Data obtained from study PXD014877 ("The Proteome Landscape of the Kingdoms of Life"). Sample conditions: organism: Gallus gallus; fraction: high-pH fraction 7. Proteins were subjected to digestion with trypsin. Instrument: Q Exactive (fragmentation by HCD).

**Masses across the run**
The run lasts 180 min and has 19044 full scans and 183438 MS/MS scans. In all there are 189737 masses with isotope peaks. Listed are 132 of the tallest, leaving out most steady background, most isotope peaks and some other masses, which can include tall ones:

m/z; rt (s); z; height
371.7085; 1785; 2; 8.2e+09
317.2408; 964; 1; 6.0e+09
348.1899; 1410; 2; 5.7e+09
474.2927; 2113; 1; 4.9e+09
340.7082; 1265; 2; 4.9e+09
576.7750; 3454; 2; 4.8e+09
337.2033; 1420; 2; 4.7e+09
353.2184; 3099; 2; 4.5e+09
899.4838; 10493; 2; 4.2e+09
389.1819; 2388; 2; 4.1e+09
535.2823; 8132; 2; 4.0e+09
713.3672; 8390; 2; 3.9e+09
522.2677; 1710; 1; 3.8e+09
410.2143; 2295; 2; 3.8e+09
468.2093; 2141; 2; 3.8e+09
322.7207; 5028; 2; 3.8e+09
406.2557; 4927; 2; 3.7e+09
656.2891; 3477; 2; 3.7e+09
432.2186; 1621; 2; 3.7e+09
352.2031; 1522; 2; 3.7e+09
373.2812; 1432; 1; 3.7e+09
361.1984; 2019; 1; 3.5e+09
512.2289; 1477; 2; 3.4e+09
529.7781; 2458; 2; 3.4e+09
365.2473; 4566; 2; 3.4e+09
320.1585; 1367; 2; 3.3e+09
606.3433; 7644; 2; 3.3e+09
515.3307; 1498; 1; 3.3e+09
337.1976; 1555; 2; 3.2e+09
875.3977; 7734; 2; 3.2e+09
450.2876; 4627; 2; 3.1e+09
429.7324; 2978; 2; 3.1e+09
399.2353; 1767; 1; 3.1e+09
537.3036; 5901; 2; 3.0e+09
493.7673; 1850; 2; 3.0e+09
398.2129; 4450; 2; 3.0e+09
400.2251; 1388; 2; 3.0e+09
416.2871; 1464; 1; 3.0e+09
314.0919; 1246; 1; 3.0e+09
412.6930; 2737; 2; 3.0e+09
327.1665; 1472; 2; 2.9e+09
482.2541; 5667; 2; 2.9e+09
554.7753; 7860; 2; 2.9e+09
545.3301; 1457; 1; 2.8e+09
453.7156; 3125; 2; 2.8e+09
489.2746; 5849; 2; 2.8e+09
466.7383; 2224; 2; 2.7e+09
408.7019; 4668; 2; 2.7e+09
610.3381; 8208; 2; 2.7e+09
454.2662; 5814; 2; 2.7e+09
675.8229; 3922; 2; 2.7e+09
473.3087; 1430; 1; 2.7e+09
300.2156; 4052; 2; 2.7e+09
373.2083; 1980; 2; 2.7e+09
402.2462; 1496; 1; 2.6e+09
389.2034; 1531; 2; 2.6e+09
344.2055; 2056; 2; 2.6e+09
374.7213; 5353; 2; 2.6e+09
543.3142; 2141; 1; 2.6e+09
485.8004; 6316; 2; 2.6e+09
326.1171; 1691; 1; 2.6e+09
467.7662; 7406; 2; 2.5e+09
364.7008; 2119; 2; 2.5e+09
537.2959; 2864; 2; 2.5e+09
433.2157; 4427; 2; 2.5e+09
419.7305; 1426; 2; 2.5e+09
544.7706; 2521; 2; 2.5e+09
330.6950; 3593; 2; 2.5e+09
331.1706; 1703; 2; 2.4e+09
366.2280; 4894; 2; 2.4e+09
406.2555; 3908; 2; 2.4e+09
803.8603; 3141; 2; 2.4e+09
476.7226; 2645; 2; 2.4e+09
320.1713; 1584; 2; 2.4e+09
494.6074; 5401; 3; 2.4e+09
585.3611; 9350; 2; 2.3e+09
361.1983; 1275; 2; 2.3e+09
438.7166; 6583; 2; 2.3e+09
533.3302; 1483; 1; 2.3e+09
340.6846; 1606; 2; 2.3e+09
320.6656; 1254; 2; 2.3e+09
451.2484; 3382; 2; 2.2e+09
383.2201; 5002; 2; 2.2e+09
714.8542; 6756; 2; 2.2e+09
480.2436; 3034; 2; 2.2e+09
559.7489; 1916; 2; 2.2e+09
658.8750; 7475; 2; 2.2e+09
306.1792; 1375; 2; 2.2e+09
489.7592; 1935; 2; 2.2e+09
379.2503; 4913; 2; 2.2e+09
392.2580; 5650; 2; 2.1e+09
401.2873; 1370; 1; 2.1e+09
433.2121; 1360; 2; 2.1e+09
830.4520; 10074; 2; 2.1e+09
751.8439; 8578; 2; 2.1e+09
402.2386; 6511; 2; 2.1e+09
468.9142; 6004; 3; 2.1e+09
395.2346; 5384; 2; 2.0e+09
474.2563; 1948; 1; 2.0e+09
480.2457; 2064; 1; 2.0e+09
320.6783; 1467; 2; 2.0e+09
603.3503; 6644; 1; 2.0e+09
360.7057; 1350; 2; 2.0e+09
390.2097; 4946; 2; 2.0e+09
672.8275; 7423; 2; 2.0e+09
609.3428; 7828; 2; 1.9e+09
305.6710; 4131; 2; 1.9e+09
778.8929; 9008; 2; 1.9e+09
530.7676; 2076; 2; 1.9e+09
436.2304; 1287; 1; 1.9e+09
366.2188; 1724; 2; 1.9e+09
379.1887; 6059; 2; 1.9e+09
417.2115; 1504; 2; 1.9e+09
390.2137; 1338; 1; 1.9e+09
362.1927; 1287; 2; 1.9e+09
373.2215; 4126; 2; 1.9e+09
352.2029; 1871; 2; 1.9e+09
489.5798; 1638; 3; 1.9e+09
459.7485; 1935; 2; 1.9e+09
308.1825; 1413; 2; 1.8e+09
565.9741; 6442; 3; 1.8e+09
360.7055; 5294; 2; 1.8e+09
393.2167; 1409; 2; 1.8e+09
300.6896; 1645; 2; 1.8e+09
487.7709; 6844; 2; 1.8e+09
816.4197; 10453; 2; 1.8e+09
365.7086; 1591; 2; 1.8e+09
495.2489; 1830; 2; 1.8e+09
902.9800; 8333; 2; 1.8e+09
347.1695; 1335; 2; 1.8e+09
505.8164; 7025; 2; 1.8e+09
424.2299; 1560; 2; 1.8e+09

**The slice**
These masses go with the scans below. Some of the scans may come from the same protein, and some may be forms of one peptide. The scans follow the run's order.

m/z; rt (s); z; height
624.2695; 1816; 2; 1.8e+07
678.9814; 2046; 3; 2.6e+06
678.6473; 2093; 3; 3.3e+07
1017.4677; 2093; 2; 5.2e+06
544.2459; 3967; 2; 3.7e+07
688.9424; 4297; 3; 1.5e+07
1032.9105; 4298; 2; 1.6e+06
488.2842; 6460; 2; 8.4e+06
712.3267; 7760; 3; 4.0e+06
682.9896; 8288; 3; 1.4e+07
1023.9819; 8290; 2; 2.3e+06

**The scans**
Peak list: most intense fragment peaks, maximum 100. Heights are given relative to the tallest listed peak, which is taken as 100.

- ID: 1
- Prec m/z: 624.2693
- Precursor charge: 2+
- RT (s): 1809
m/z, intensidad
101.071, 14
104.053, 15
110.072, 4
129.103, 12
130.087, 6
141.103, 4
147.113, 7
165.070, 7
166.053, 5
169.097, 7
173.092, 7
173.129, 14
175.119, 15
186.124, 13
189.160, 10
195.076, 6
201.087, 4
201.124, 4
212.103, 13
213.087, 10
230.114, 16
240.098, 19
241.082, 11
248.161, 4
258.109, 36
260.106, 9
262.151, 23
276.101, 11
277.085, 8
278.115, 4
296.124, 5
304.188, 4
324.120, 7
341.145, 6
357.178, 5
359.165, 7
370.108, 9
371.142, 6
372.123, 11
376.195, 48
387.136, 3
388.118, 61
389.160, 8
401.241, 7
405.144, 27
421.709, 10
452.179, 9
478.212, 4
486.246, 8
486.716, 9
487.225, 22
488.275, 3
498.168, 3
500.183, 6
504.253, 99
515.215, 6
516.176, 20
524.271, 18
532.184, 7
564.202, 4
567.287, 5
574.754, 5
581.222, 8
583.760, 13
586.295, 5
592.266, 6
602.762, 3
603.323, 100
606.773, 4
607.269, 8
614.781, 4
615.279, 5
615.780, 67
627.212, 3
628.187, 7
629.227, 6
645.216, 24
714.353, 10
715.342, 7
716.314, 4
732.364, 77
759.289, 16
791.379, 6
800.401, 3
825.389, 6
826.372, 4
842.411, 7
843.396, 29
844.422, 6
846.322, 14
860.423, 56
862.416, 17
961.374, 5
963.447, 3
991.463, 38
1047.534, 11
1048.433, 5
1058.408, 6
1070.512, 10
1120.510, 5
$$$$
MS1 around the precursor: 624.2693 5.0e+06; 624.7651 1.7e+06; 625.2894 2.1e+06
Fragment matches:
175.119: y1 +R
262.151: y2 +S
376.195: y3 +N
504.253: y4 +Q
603.323: y5 +V
732.364: y6 +E
860.423: y7 +Q
241.082: b2 +[-17.0265]-QE
388.118: b3 +M[+15.9949]
516.176: b4 +Q
645.216: b5 +E
359.165: y3-17
486.246: y4-18
487.225: y4-17
586.295: y5-17
714.353: y6-18
715.342: y6-17
842.411: y7-18
843.396: y7-17
421.709: y7-18^2
324.120: b3-64
370.108: b3-18
452.179: b4-64
498.168: b4-18
581.222: b5-64
627.212: b5-18
628.187: b5-17
213.087: a2
230.114: internal QE-28
240.098: internal QE-18
258.109: internal QE
276.101: internal M[+15.9949]Q
277.085: internal EM[+15.9949]
357.178: internal QEV
387.136: internal EM[+15.9949]Q-18
405.144: internal EM[+15.9949]Q
101.071: Imm-Q
104.053: Imm-M
Shortlist:
#1 [-17.0265]-QEM[+15.9949]QEVQNSR - near certain, 99%
From: Heterogeneous nuclear ribonucleoprotein A2/B1 (HNRNPA2B1, Q5ZME1)

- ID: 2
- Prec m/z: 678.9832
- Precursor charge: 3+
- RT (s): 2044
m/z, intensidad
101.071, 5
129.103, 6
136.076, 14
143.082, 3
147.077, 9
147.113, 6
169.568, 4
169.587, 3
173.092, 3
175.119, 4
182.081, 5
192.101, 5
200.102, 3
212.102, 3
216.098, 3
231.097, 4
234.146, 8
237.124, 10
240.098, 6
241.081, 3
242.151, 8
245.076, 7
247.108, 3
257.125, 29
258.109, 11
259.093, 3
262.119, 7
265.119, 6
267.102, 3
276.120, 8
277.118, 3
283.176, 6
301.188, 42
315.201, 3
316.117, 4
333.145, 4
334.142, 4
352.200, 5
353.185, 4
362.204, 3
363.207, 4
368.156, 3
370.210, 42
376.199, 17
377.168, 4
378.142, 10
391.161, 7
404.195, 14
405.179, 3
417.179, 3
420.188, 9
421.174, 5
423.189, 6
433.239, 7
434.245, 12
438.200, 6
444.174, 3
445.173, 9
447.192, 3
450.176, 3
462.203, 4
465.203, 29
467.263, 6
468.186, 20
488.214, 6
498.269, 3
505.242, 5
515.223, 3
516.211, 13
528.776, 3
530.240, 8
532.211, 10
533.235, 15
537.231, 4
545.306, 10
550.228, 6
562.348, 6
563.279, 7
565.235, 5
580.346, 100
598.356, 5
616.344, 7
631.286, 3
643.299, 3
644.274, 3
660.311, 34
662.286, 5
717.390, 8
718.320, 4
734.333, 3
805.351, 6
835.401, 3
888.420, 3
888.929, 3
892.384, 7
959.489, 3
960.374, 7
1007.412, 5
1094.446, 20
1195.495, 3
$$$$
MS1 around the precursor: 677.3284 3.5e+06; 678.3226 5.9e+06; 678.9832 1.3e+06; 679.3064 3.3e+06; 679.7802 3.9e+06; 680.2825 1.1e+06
Fragment matches:
147.113: y1 +K
545.306: y7
616.344: y8 +A
717.390: y9 +T
959.489: y13
528.776: y14^2 +P
888.420: y23^2
259.093: b2 +EE
129.103: y1-18
241.081: b2-18
960.374: b11-18
231.097: a2
888.929: y23^2 isotope
Shortlist:
#1 EEADGHPAGGGPGGGATAGGGGAVK via the M+1 peak - likely, 80%
From: Cell cycle control protein (TMEM30A, F1NX30), if the peptide is right

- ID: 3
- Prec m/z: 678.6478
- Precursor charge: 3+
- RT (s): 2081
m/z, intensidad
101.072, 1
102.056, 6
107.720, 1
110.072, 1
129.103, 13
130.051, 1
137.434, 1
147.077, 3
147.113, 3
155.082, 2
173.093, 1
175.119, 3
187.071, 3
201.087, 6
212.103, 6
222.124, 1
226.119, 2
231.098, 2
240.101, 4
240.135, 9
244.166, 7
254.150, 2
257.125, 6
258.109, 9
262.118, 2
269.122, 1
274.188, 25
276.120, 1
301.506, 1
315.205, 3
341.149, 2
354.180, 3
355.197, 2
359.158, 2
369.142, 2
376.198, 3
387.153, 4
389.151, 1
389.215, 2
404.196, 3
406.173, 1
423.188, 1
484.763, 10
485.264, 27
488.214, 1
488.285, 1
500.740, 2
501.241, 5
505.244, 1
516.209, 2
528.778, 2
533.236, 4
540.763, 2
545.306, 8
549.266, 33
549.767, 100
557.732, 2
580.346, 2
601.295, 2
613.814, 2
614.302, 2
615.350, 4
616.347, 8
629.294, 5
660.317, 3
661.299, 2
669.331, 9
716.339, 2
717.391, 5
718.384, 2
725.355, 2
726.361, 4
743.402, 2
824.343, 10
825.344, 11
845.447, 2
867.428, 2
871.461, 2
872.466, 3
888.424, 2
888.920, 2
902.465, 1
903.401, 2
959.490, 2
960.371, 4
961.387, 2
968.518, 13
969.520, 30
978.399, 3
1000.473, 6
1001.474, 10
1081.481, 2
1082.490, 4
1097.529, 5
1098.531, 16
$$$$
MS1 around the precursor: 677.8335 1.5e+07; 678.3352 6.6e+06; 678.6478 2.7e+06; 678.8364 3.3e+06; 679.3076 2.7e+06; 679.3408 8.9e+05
Fragment matches:
147.113: y1 +K
488.285: y6
545.306: y7 +G
616.347: y8 +A
717.391: y9 +T
845.447: y11 +GA
902.465: y12 +G
959.490: y13 +G
528.778: y14^2 +P
614.302: y17^2 +GGG
888.424: y23^2
978.399: b11
129.103: y1-18
960.371: b11-18
557.732: b13-18^2
102.056: a1
231.098: a2
110.072: Imm-H
888.920: y23^2 isotope
Shortlist:
#1 EEADGHPAGGGPGGGATAGGGGAVK - very likely, 90%
From: Cell cycle control protein (TMEM30A, F1NX30)

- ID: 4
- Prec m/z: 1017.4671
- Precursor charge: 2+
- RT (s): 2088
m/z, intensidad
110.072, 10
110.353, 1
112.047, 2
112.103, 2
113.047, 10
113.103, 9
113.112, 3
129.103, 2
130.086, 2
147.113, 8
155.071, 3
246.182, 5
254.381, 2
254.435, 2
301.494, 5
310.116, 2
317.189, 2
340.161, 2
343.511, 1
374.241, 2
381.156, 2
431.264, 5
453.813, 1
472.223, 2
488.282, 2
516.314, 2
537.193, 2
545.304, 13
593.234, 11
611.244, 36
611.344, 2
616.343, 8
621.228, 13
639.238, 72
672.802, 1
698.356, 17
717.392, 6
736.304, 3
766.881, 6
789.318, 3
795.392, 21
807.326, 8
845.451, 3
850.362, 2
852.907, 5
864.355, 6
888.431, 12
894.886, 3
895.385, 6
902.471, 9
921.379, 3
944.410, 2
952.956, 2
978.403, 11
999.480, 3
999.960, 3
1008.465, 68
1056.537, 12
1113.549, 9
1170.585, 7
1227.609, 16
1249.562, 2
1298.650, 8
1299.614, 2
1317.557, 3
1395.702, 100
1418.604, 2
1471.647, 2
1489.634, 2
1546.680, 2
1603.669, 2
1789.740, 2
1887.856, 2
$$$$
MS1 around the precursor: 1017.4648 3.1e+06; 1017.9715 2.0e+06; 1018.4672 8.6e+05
Same neutral mass as scan 3, in a different charge state and at about the same time. Shared peaks include scan 3's y1, y6, y7, y8, y9, y11, y12 and y23^2.
Fragment matches:
147.113: y1 +K
246.182: y2 +V
374.241: y4 +GA
431.264: y5 +G
488.282: y6 +G
545.304: y7 +G
616.343: y8 +A
717.392: y9 +T
845.451: y11 +GA
902.471: y12 +G
1056.537: y14 +PG
1113.549: y15 +G
1170.585: y16 +G
1227.609: y17 +G
1298.650: y18 +A
1395.702: y19 +P
698.356: y19^2
766.881: y20^2 +H
795.392: y21^2 +G
852.907: y22^2 +D
888.431: y23^2 +A
952.956: y24^2 +E
639.238: b6
736.304: b7 +P
807.326: b8 +A
864.355: b9 +G
921.379: b10 +G
978.403: b11 +G
1317.557: b16
1418.604: b17 +T
1489.634: b18 +A
1546.680: b19 +G
1603.669: b20 +G
894.886: b23^2 +GGA
1887.856: b24 +V
944.410: b24^2
129.103: y1-18
130.086: y1-17
621.228: b6-18
789.318: b8-18
1471.647: b18-18
850.362: b22-18^2
611.244: a6
1008.465: precursor-18^2
310.116: internal DGH
340.161: internal PAGGG
381.156: internal ADGH
110.072: Imm-H
895.385: b23^2 isotope
Shortlist:
#1 EEADGHPAGGGPGGGATAGGGGAVK - near certain, 99%
From: Cell cycle control protein (TMEM30A, F1NX30)

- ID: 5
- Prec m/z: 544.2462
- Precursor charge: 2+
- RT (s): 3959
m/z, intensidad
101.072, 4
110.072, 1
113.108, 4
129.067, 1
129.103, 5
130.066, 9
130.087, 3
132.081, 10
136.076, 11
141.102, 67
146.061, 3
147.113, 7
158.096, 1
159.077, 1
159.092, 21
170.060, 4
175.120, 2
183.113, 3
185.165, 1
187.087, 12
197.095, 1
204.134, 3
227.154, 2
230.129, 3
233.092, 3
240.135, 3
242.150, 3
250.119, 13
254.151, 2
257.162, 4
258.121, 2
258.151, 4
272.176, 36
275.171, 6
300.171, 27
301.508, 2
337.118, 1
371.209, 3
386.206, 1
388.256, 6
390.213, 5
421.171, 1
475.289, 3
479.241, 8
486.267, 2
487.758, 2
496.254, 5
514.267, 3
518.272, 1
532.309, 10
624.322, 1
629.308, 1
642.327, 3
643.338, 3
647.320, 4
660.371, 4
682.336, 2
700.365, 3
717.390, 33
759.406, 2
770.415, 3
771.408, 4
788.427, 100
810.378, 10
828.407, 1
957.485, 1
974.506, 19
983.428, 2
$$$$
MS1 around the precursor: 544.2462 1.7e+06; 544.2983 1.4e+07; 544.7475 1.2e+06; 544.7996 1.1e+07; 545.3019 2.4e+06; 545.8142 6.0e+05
Fragment matches:
147.113: y1 +K
204.134: y2 +G
390.213: y3 +W
518.272: y4 +Q
647.320: y5 +E
810.378: y6 +Y
129.103: y1-18
130.087: y1-17
629.308: y5-18
250.119: a2
101.072: Imm-Q
136.076: Imm-Y
159.092: Imm-W
Shortlist:
#1 NYYEQWGK - very likely, 90%
From: Heterogeneous nuclear ribonucleoprotein A2/B1 (HNRNPA2B1, Q5ZME1)
Another precursor seems to contribute: IWAGQGSLQK, 2+, precursor 544.30. Ions: y2 275.171, b2 300.171, b3 371.209, y3 388.256, y4 475.289, y5 532.309, y6 660.371, y7 717.390, y8 788.427, y9 974.506

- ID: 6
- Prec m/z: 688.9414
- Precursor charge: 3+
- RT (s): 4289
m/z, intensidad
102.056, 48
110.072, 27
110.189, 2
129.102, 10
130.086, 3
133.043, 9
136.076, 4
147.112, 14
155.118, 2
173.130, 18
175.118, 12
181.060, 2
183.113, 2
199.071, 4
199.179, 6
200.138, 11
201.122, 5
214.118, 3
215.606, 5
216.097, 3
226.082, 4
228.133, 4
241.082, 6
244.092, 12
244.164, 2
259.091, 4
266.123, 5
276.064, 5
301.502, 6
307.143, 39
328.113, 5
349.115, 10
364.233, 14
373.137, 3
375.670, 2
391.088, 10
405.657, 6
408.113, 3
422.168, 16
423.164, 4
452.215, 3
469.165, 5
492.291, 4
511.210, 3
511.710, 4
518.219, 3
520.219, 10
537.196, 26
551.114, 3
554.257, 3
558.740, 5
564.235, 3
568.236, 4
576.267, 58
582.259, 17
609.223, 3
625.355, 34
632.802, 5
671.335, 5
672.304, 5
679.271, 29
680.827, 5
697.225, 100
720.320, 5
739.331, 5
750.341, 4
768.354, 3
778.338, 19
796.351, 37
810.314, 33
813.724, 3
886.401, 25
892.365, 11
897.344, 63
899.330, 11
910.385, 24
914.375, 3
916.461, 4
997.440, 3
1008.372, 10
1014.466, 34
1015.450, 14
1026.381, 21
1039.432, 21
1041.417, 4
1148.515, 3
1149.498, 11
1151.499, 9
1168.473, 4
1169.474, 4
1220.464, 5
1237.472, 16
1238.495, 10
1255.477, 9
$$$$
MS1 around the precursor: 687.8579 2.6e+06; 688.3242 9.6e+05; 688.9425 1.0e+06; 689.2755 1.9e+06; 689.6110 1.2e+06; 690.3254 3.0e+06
Fragment matches:
147.112: y1 +K
307.143: y2 +C[+57.0215]
422.168: y3 +D
537.196: y4 +D
697.225: y5 +C[+57.0215]
349.115: y5^2
810.314: y6 +I
405.657: y6^2
897.344: y7 +S
1026.381: y8 +E
469.165: b4
582.259: b5 +L
796.351: b7 +DV
910.385: b8 +N
1039.432: b9 +E
520.219: b9^2
1168.473: b10 +E
129.102: y1-18
130.086: y1-17
1008.372: y8-18
226.082: b4-18^2
564.235: b5-18
679.271: b6-18
778.338: b7-18
892.365: b8-18
511.210: b9-18^2
511.710: b9-17^2
1238.495: b11-17
102.056: a1
554.257: a5
768.354: a7
173.130: internal SI-28
183.113: internal SI-18
201.122: internal SI
214.118: internal VN
216.097: internal NE-28
241.082: internal EE-18
244.092: internal NE
259.091: internal EE
276.064: internal C[+57.0215]D
373.137: internal NEE
391.088: internal C[+57.0215]DD
110.072: Imm-H
133.043: Imm-C(cam)
1169.474: b10 isotope
Shortlist:
#1 EDSHLDVNEESIC[+57.0215]DDC[+57.0215]K - near certain, 99%
From: Sad1 and UNC84 domain containing 1 (SUN1, A0A8V0ZH50)

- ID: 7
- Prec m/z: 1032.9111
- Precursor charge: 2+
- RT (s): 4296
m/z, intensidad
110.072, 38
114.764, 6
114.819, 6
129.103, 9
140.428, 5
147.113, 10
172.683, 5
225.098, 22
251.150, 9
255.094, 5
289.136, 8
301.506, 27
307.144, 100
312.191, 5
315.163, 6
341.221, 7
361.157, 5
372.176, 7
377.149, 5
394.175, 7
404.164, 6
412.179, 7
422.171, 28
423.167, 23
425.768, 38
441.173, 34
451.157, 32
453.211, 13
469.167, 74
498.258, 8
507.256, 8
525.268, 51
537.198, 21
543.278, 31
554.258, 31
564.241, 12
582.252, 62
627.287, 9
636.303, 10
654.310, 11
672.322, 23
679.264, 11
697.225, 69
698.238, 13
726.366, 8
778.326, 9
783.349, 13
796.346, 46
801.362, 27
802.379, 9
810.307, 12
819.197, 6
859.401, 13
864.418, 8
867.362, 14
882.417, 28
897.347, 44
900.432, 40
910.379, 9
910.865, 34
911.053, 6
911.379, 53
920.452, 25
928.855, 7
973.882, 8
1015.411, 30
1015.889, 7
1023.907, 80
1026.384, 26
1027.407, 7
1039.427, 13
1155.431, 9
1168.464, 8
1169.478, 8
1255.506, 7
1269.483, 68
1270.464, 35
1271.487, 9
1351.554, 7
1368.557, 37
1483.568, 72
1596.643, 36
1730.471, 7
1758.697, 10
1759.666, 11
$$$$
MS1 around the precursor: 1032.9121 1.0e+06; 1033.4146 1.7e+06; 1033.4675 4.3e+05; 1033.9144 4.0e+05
The same neutral mass as scan 6, at another charge and at about the same time. Shared peaks include that scan's y1, y2, y3, y4, y5, y6, y7 and y8.
Fragment matches:
147.113: y1 +K
307.144: y2 +C[+57.0215]
422.171: y3 +D
537.198: y4 +D
697.225: y5 +C[+57.0215]
810.307: y6 +I
897.347: y7 +S
1026.384: y8 +E
1155.431: y9 +E
1269.483: y10 +N
1368.557: y11 +V
1483.568: y12 +D
1596.643: y13 +L
867.362: y14^2 +H
910.865: y15^2 +S
469.167: b4
582.252: b5 +L
796.346: b7 +DV
910.379: b8 +N
1039.427: b9 +E
1168.464: b10 +E
1255.506: b11 +S
1758.697: b15
129.103: y1-18
404.164: y3-18
451.157: b4-18
564.241: b5-18
679.264: b6-18
778.326: b7-18
1351.554: b12-17
441.173: a4
554.258: a5
1023.907: precursor-18^2
225.098: internal SH
251.150: internal HL
453.211: internal DSHL
110.072: Imm-H
Shortlist:
#1 EDSHLDVNEESIC[+57.0215]DDC[+57.0215]K - near certain, 99%
From: Sad1 and UNC84 domain containing 1 (SUN1, A0A8V0ZH50)

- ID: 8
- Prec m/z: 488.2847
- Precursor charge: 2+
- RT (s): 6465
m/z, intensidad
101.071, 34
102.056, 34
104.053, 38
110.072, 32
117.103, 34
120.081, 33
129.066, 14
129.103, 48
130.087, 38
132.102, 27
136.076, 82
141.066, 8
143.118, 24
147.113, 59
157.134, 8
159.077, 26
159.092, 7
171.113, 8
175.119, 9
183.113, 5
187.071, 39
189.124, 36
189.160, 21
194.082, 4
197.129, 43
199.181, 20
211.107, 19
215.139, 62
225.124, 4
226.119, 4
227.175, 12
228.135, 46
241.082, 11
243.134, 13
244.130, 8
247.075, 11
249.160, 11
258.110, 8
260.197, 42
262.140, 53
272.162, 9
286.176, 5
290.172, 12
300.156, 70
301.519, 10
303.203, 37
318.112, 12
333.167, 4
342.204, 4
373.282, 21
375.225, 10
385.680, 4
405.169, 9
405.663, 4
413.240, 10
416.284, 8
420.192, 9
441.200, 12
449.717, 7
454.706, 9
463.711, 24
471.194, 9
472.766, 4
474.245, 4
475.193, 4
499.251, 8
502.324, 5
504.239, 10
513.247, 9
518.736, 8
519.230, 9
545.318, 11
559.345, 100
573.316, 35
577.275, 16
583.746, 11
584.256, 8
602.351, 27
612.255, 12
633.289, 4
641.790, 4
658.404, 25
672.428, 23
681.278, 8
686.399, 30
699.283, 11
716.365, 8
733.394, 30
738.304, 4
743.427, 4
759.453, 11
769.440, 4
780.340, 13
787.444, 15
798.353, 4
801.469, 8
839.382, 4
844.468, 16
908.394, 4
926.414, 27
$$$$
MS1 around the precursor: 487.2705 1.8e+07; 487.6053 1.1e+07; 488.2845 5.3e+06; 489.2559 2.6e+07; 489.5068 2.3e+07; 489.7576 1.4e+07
Fragment matches:
132.102: y1 +L
189.124: y2 +G
290.172: y3 +T
502.324: y5 +VI
559.345: y6 +G
474.245: b4
573.316: b5 +V
686.399: b6 +I
787.444: b7 +T
844.468: b8 +G
171.113: y2-18
272.162: y3-18
769.440: b7-18
545.318: a5
658.404: a6
759.453: a7
136.076: Imm-Y
Shortlist:
#1 RPYGVITGL - near certain, 98%
From: UAP56-interacting factor (FYTTD1, Q5ZJ20)

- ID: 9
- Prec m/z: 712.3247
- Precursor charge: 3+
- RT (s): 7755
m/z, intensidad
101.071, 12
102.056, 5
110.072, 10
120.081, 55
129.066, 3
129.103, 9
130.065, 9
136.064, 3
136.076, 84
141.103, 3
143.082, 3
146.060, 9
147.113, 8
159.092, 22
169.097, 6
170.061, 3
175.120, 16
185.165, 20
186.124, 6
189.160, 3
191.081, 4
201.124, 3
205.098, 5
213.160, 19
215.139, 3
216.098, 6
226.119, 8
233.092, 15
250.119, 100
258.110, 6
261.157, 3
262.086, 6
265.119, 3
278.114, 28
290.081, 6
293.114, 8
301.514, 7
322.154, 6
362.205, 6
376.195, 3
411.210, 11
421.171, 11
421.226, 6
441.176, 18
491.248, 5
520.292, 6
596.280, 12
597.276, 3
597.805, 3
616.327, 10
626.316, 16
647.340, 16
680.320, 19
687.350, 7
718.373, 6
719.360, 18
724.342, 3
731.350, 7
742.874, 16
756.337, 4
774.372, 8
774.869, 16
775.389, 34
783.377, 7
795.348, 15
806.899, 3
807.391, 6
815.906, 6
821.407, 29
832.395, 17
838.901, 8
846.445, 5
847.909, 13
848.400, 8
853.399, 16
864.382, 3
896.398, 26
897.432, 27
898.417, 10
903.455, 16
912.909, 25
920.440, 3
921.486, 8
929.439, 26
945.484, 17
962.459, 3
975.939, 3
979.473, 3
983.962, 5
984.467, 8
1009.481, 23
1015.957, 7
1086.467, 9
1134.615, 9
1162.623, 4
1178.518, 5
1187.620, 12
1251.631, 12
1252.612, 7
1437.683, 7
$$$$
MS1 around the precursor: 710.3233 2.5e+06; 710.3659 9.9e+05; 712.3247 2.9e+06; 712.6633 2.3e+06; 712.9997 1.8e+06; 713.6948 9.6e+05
Fragment matches:
175.120: y1 +R
322.154: y2 +M[+15.9949]
421.226: y3 +V
520.292: y4 +V
680.320: y5 +C[+57.0215]
795.348: y6 +D
896.398: y7 +T
1009.481: y8 +L
597.805: y9^2 +K[+57.0215]
1251.631: y10 +G
626.316: y10^2
1437.683: y11 +W
719.360: y11^2
783.377: y12^2 +Q
847.909: y13^2 +E
929.439: y14^2 +Y
278.114: b2 +NY
441.176: b3 +Y
616.327: y5-64
731.350: y6-64
832.395: y7-64
945.484: y8-64
1187.620: y10-64
687.350: y11-64^2
774.372: y12-18^2
774.869: y12-17^2
815.906: y13-64^2
838.901: y13-18^2
897.432: y14-64^2
920.440: y14-18^2
898.417: b14-18^2
250.119: a2
215.139: internal LT
258.110: internal EQ
265.119: internal YE-28
293.114: internal YE
421.171: internal YEQ
101.071: Imm-Q
102.056: Imm-E
136.076: Imm-Y
159.092: Imm-W
Shortlist:
#1 NYYEQWGK[+57.0215]LTDC[+57.0215]VVM[+15.9949]R - very likely, 90%
From: Heterogeneous nuclear ribonucleoprotein A2/B1 (HNRNPA2B1, Q5ZME1)

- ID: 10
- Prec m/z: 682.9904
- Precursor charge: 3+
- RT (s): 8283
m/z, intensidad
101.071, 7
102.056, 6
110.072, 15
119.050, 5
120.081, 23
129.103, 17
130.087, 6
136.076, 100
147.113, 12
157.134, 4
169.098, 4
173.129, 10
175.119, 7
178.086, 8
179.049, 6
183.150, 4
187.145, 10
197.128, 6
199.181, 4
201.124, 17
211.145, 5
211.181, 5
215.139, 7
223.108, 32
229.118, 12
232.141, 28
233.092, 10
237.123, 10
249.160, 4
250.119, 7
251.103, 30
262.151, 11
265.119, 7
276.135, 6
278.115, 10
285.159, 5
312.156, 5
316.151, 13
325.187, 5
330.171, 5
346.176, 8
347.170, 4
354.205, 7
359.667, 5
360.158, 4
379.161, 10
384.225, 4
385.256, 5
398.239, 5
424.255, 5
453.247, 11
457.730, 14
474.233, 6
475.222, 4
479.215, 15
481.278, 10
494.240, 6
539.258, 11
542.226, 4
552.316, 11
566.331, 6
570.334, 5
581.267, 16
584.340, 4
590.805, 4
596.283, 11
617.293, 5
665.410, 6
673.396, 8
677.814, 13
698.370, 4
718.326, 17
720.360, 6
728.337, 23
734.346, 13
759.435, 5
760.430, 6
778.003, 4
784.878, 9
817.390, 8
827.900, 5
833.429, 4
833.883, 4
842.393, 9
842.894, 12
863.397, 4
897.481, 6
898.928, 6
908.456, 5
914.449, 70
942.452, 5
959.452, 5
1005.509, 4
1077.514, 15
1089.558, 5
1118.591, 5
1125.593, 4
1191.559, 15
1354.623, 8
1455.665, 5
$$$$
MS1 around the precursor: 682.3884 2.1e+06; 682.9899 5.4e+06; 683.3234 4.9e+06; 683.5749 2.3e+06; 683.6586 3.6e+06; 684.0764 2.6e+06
Fragment matches:
175.119: y1 +R
232.141: y2 +G
347.170: y3 +D
494.240: y4 +F
581.267: y5 +S
718.326: y6 +H
359.667: y6^2
817.390: y7 +V
914.449: y8 +P
457.730: y8^2
1077.514: y9 +Y
539.258: y9^2
1191.559: y10 +N
596.283: y10^2
1354.623: y11 +Y
677.814: y11^2
1455.665: y12 +T
728.337: y12^2
784.878: y13^2 +I
842.393: y14^2 +D
898.928: y15^2 +L
942.452: y16^2 +S
251.103: b2 +YS
479.215: b4 +LD
833.883: y14-17^2
233.092: b2-18
346.176: b3-18
223.108: a2
173.129: internal SL-28
187.145: internal IT-28
197.128: internal PV
201.124: internal SL
215.139: internal IT
229.118: internal LD
237.123: internal TY-28
250.119: internal YN-28
265.119: internal TY
278.115: internal YN
316.151: internal SLD
379.161: internal TYN
474.233: internal NYPV
542.226: internal TYNY
110.072: Imm-H
120.081: Imm-F
136.076: Imm-Y
842.894: y14^2 isotope
Shortlist:
#1 YSLDITYNYPVHSFDGR - near certain, 99%
From: Cell cycle control protein (TMEM30A, F1NX30)

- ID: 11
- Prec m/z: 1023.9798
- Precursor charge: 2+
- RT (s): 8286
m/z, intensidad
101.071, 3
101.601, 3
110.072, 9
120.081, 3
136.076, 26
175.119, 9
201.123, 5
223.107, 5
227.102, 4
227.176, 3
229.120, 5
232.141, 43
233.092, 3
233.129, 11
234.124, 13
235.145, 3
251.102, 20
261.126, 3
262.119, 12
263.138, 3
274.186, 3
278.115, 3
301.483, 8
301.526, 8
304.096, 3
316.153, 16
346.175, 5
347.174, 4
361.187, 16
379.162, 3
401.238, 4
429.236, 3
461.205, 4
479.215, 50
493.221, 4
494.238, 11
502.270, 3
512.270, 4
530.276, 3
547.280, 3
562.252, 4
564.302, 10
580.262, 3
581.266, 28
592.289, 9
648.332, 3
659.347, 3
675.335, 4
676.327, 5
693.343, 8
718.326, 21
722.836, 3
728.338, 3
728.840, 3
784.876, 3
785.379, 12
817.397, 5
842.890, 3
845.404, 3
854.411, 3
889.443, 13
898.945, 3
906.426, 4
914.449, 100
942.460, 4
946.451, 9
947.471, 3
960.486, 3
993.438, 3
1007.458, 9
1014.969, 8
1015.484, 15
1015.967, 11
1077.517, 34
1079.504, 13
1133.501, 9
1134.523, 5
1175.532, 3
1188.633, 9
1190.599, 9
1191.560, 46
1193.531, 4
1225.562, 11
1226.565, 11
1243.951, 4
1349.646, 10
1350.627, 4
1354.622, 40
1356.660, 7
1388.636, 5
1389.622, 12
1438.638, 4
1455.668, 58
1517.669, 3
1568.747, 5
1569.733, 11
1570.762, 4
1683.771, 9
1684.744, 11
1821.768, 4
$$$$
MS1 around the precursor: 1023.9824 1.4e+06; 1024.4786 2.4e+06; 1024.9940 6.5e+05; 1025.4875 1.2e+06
Same neutral mass as scan 10, at another charge and at about the same time. Shared peaks include that scan's y9, y10, y11, y12, y12^2, y13^2, y15^2 and y16^2.
Fragment matches:
175.119: y1 +R
232.141: y2 +G
347.174: y3 +D
494.238: y4 +F
581.266: y5 +S
718.326: y6 +H
817.397: y7 +V
914.449: y8 +P
1077.517: y9 +Y
1191.560: y10 +N
1354.622: y11 +Y
1455.668: y12 +T
728.338: y12^2
1568.747: y13 +I
784.876: y13^2
1683.771: y14 +D
898.945: y15^2 +L
942.460: y16^2 +S
251.102: b2 +YS
479.215: b4 +LD
592.289: b5 +I
693.343: b6 +T
1133.501: b9 +YNY
1438.638: y12-17
233.092: b2-18
346.175: b3-18
461.205: b4-18
675.335: b6-18
223.107: a2
564.302: a5
1014.969: precursor-18^2
1015.484: precursor-17^2
201.123: internal SL
229.120: internal LD
233.129: internal YP-28
261.126: internal YP
278.115: internal YN
316.153: internal SLD
379.162: internal TYN
429.236: internal SLDI
110.072: Imm-H
120.081: Imm-F
136.076: Imm-Y
728.840: y12^2 isotope
Shortlist:
#1 YSLDITYNYPVHSFDGR - near certain, 99%
From: Cell cycle control protein (TMEM30A, F1NX30)

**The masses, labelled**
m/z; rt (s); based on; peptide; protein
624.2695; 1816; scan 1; [-17.0265]-QEM[+15.9949]QEVQNSR; HNRNPA2B1
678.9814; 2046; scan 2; EEADGHPAGGGPGGGATAGGGGAVK via the M+1 peak (uncertain); TMEM30A, if the peptide is right
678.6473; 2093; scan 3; EEADGHPAGGGPGGGATAGGGGAVK; TMEM30A
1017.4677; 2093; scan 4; EEADGHPAGGGPGGGATAGGGGAVK; TMEM30A
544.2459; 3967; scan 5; NYYEQWGK; HNRNPA2B1
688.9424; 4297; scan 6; EDSHLDVNEESIC[+57.0215]DDC[+57.0215]K; SUN1
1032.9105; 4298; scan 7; EDSHLDVNEESIC[+57.0215]DDC[+57.0215]K; SUN1
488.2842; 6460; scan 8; RPYGVITGL; FYTTD1
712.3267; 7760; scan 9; NYYEQWGK[+57.0215]LTDC[+57.0215]VVM[+15.9949]R; HNRNPA2B1
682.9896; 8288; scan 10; YSLDITYNYPVHSFDGR; TMEM30A
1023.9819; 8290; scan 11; YSLDITYNYPVHSFDGR; TMEM30A

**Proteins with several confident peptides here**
- Scans 1, 5 and 9: 3 peptides of Heterogeneous nuclear ribonucleoprotein A2/B1 (HNRNPA2B1, Q5ZME1). These scans cover residues 35-50 and 187-196 of its 349 residues.
- Scans 3, 4, 10 and 11: 2 peptides of Cell cycle control protein (TMEM30A, F1NX30). These scans cover residues 9-33 and 302-318 of its 372 residues. Scan 2 may belong here too.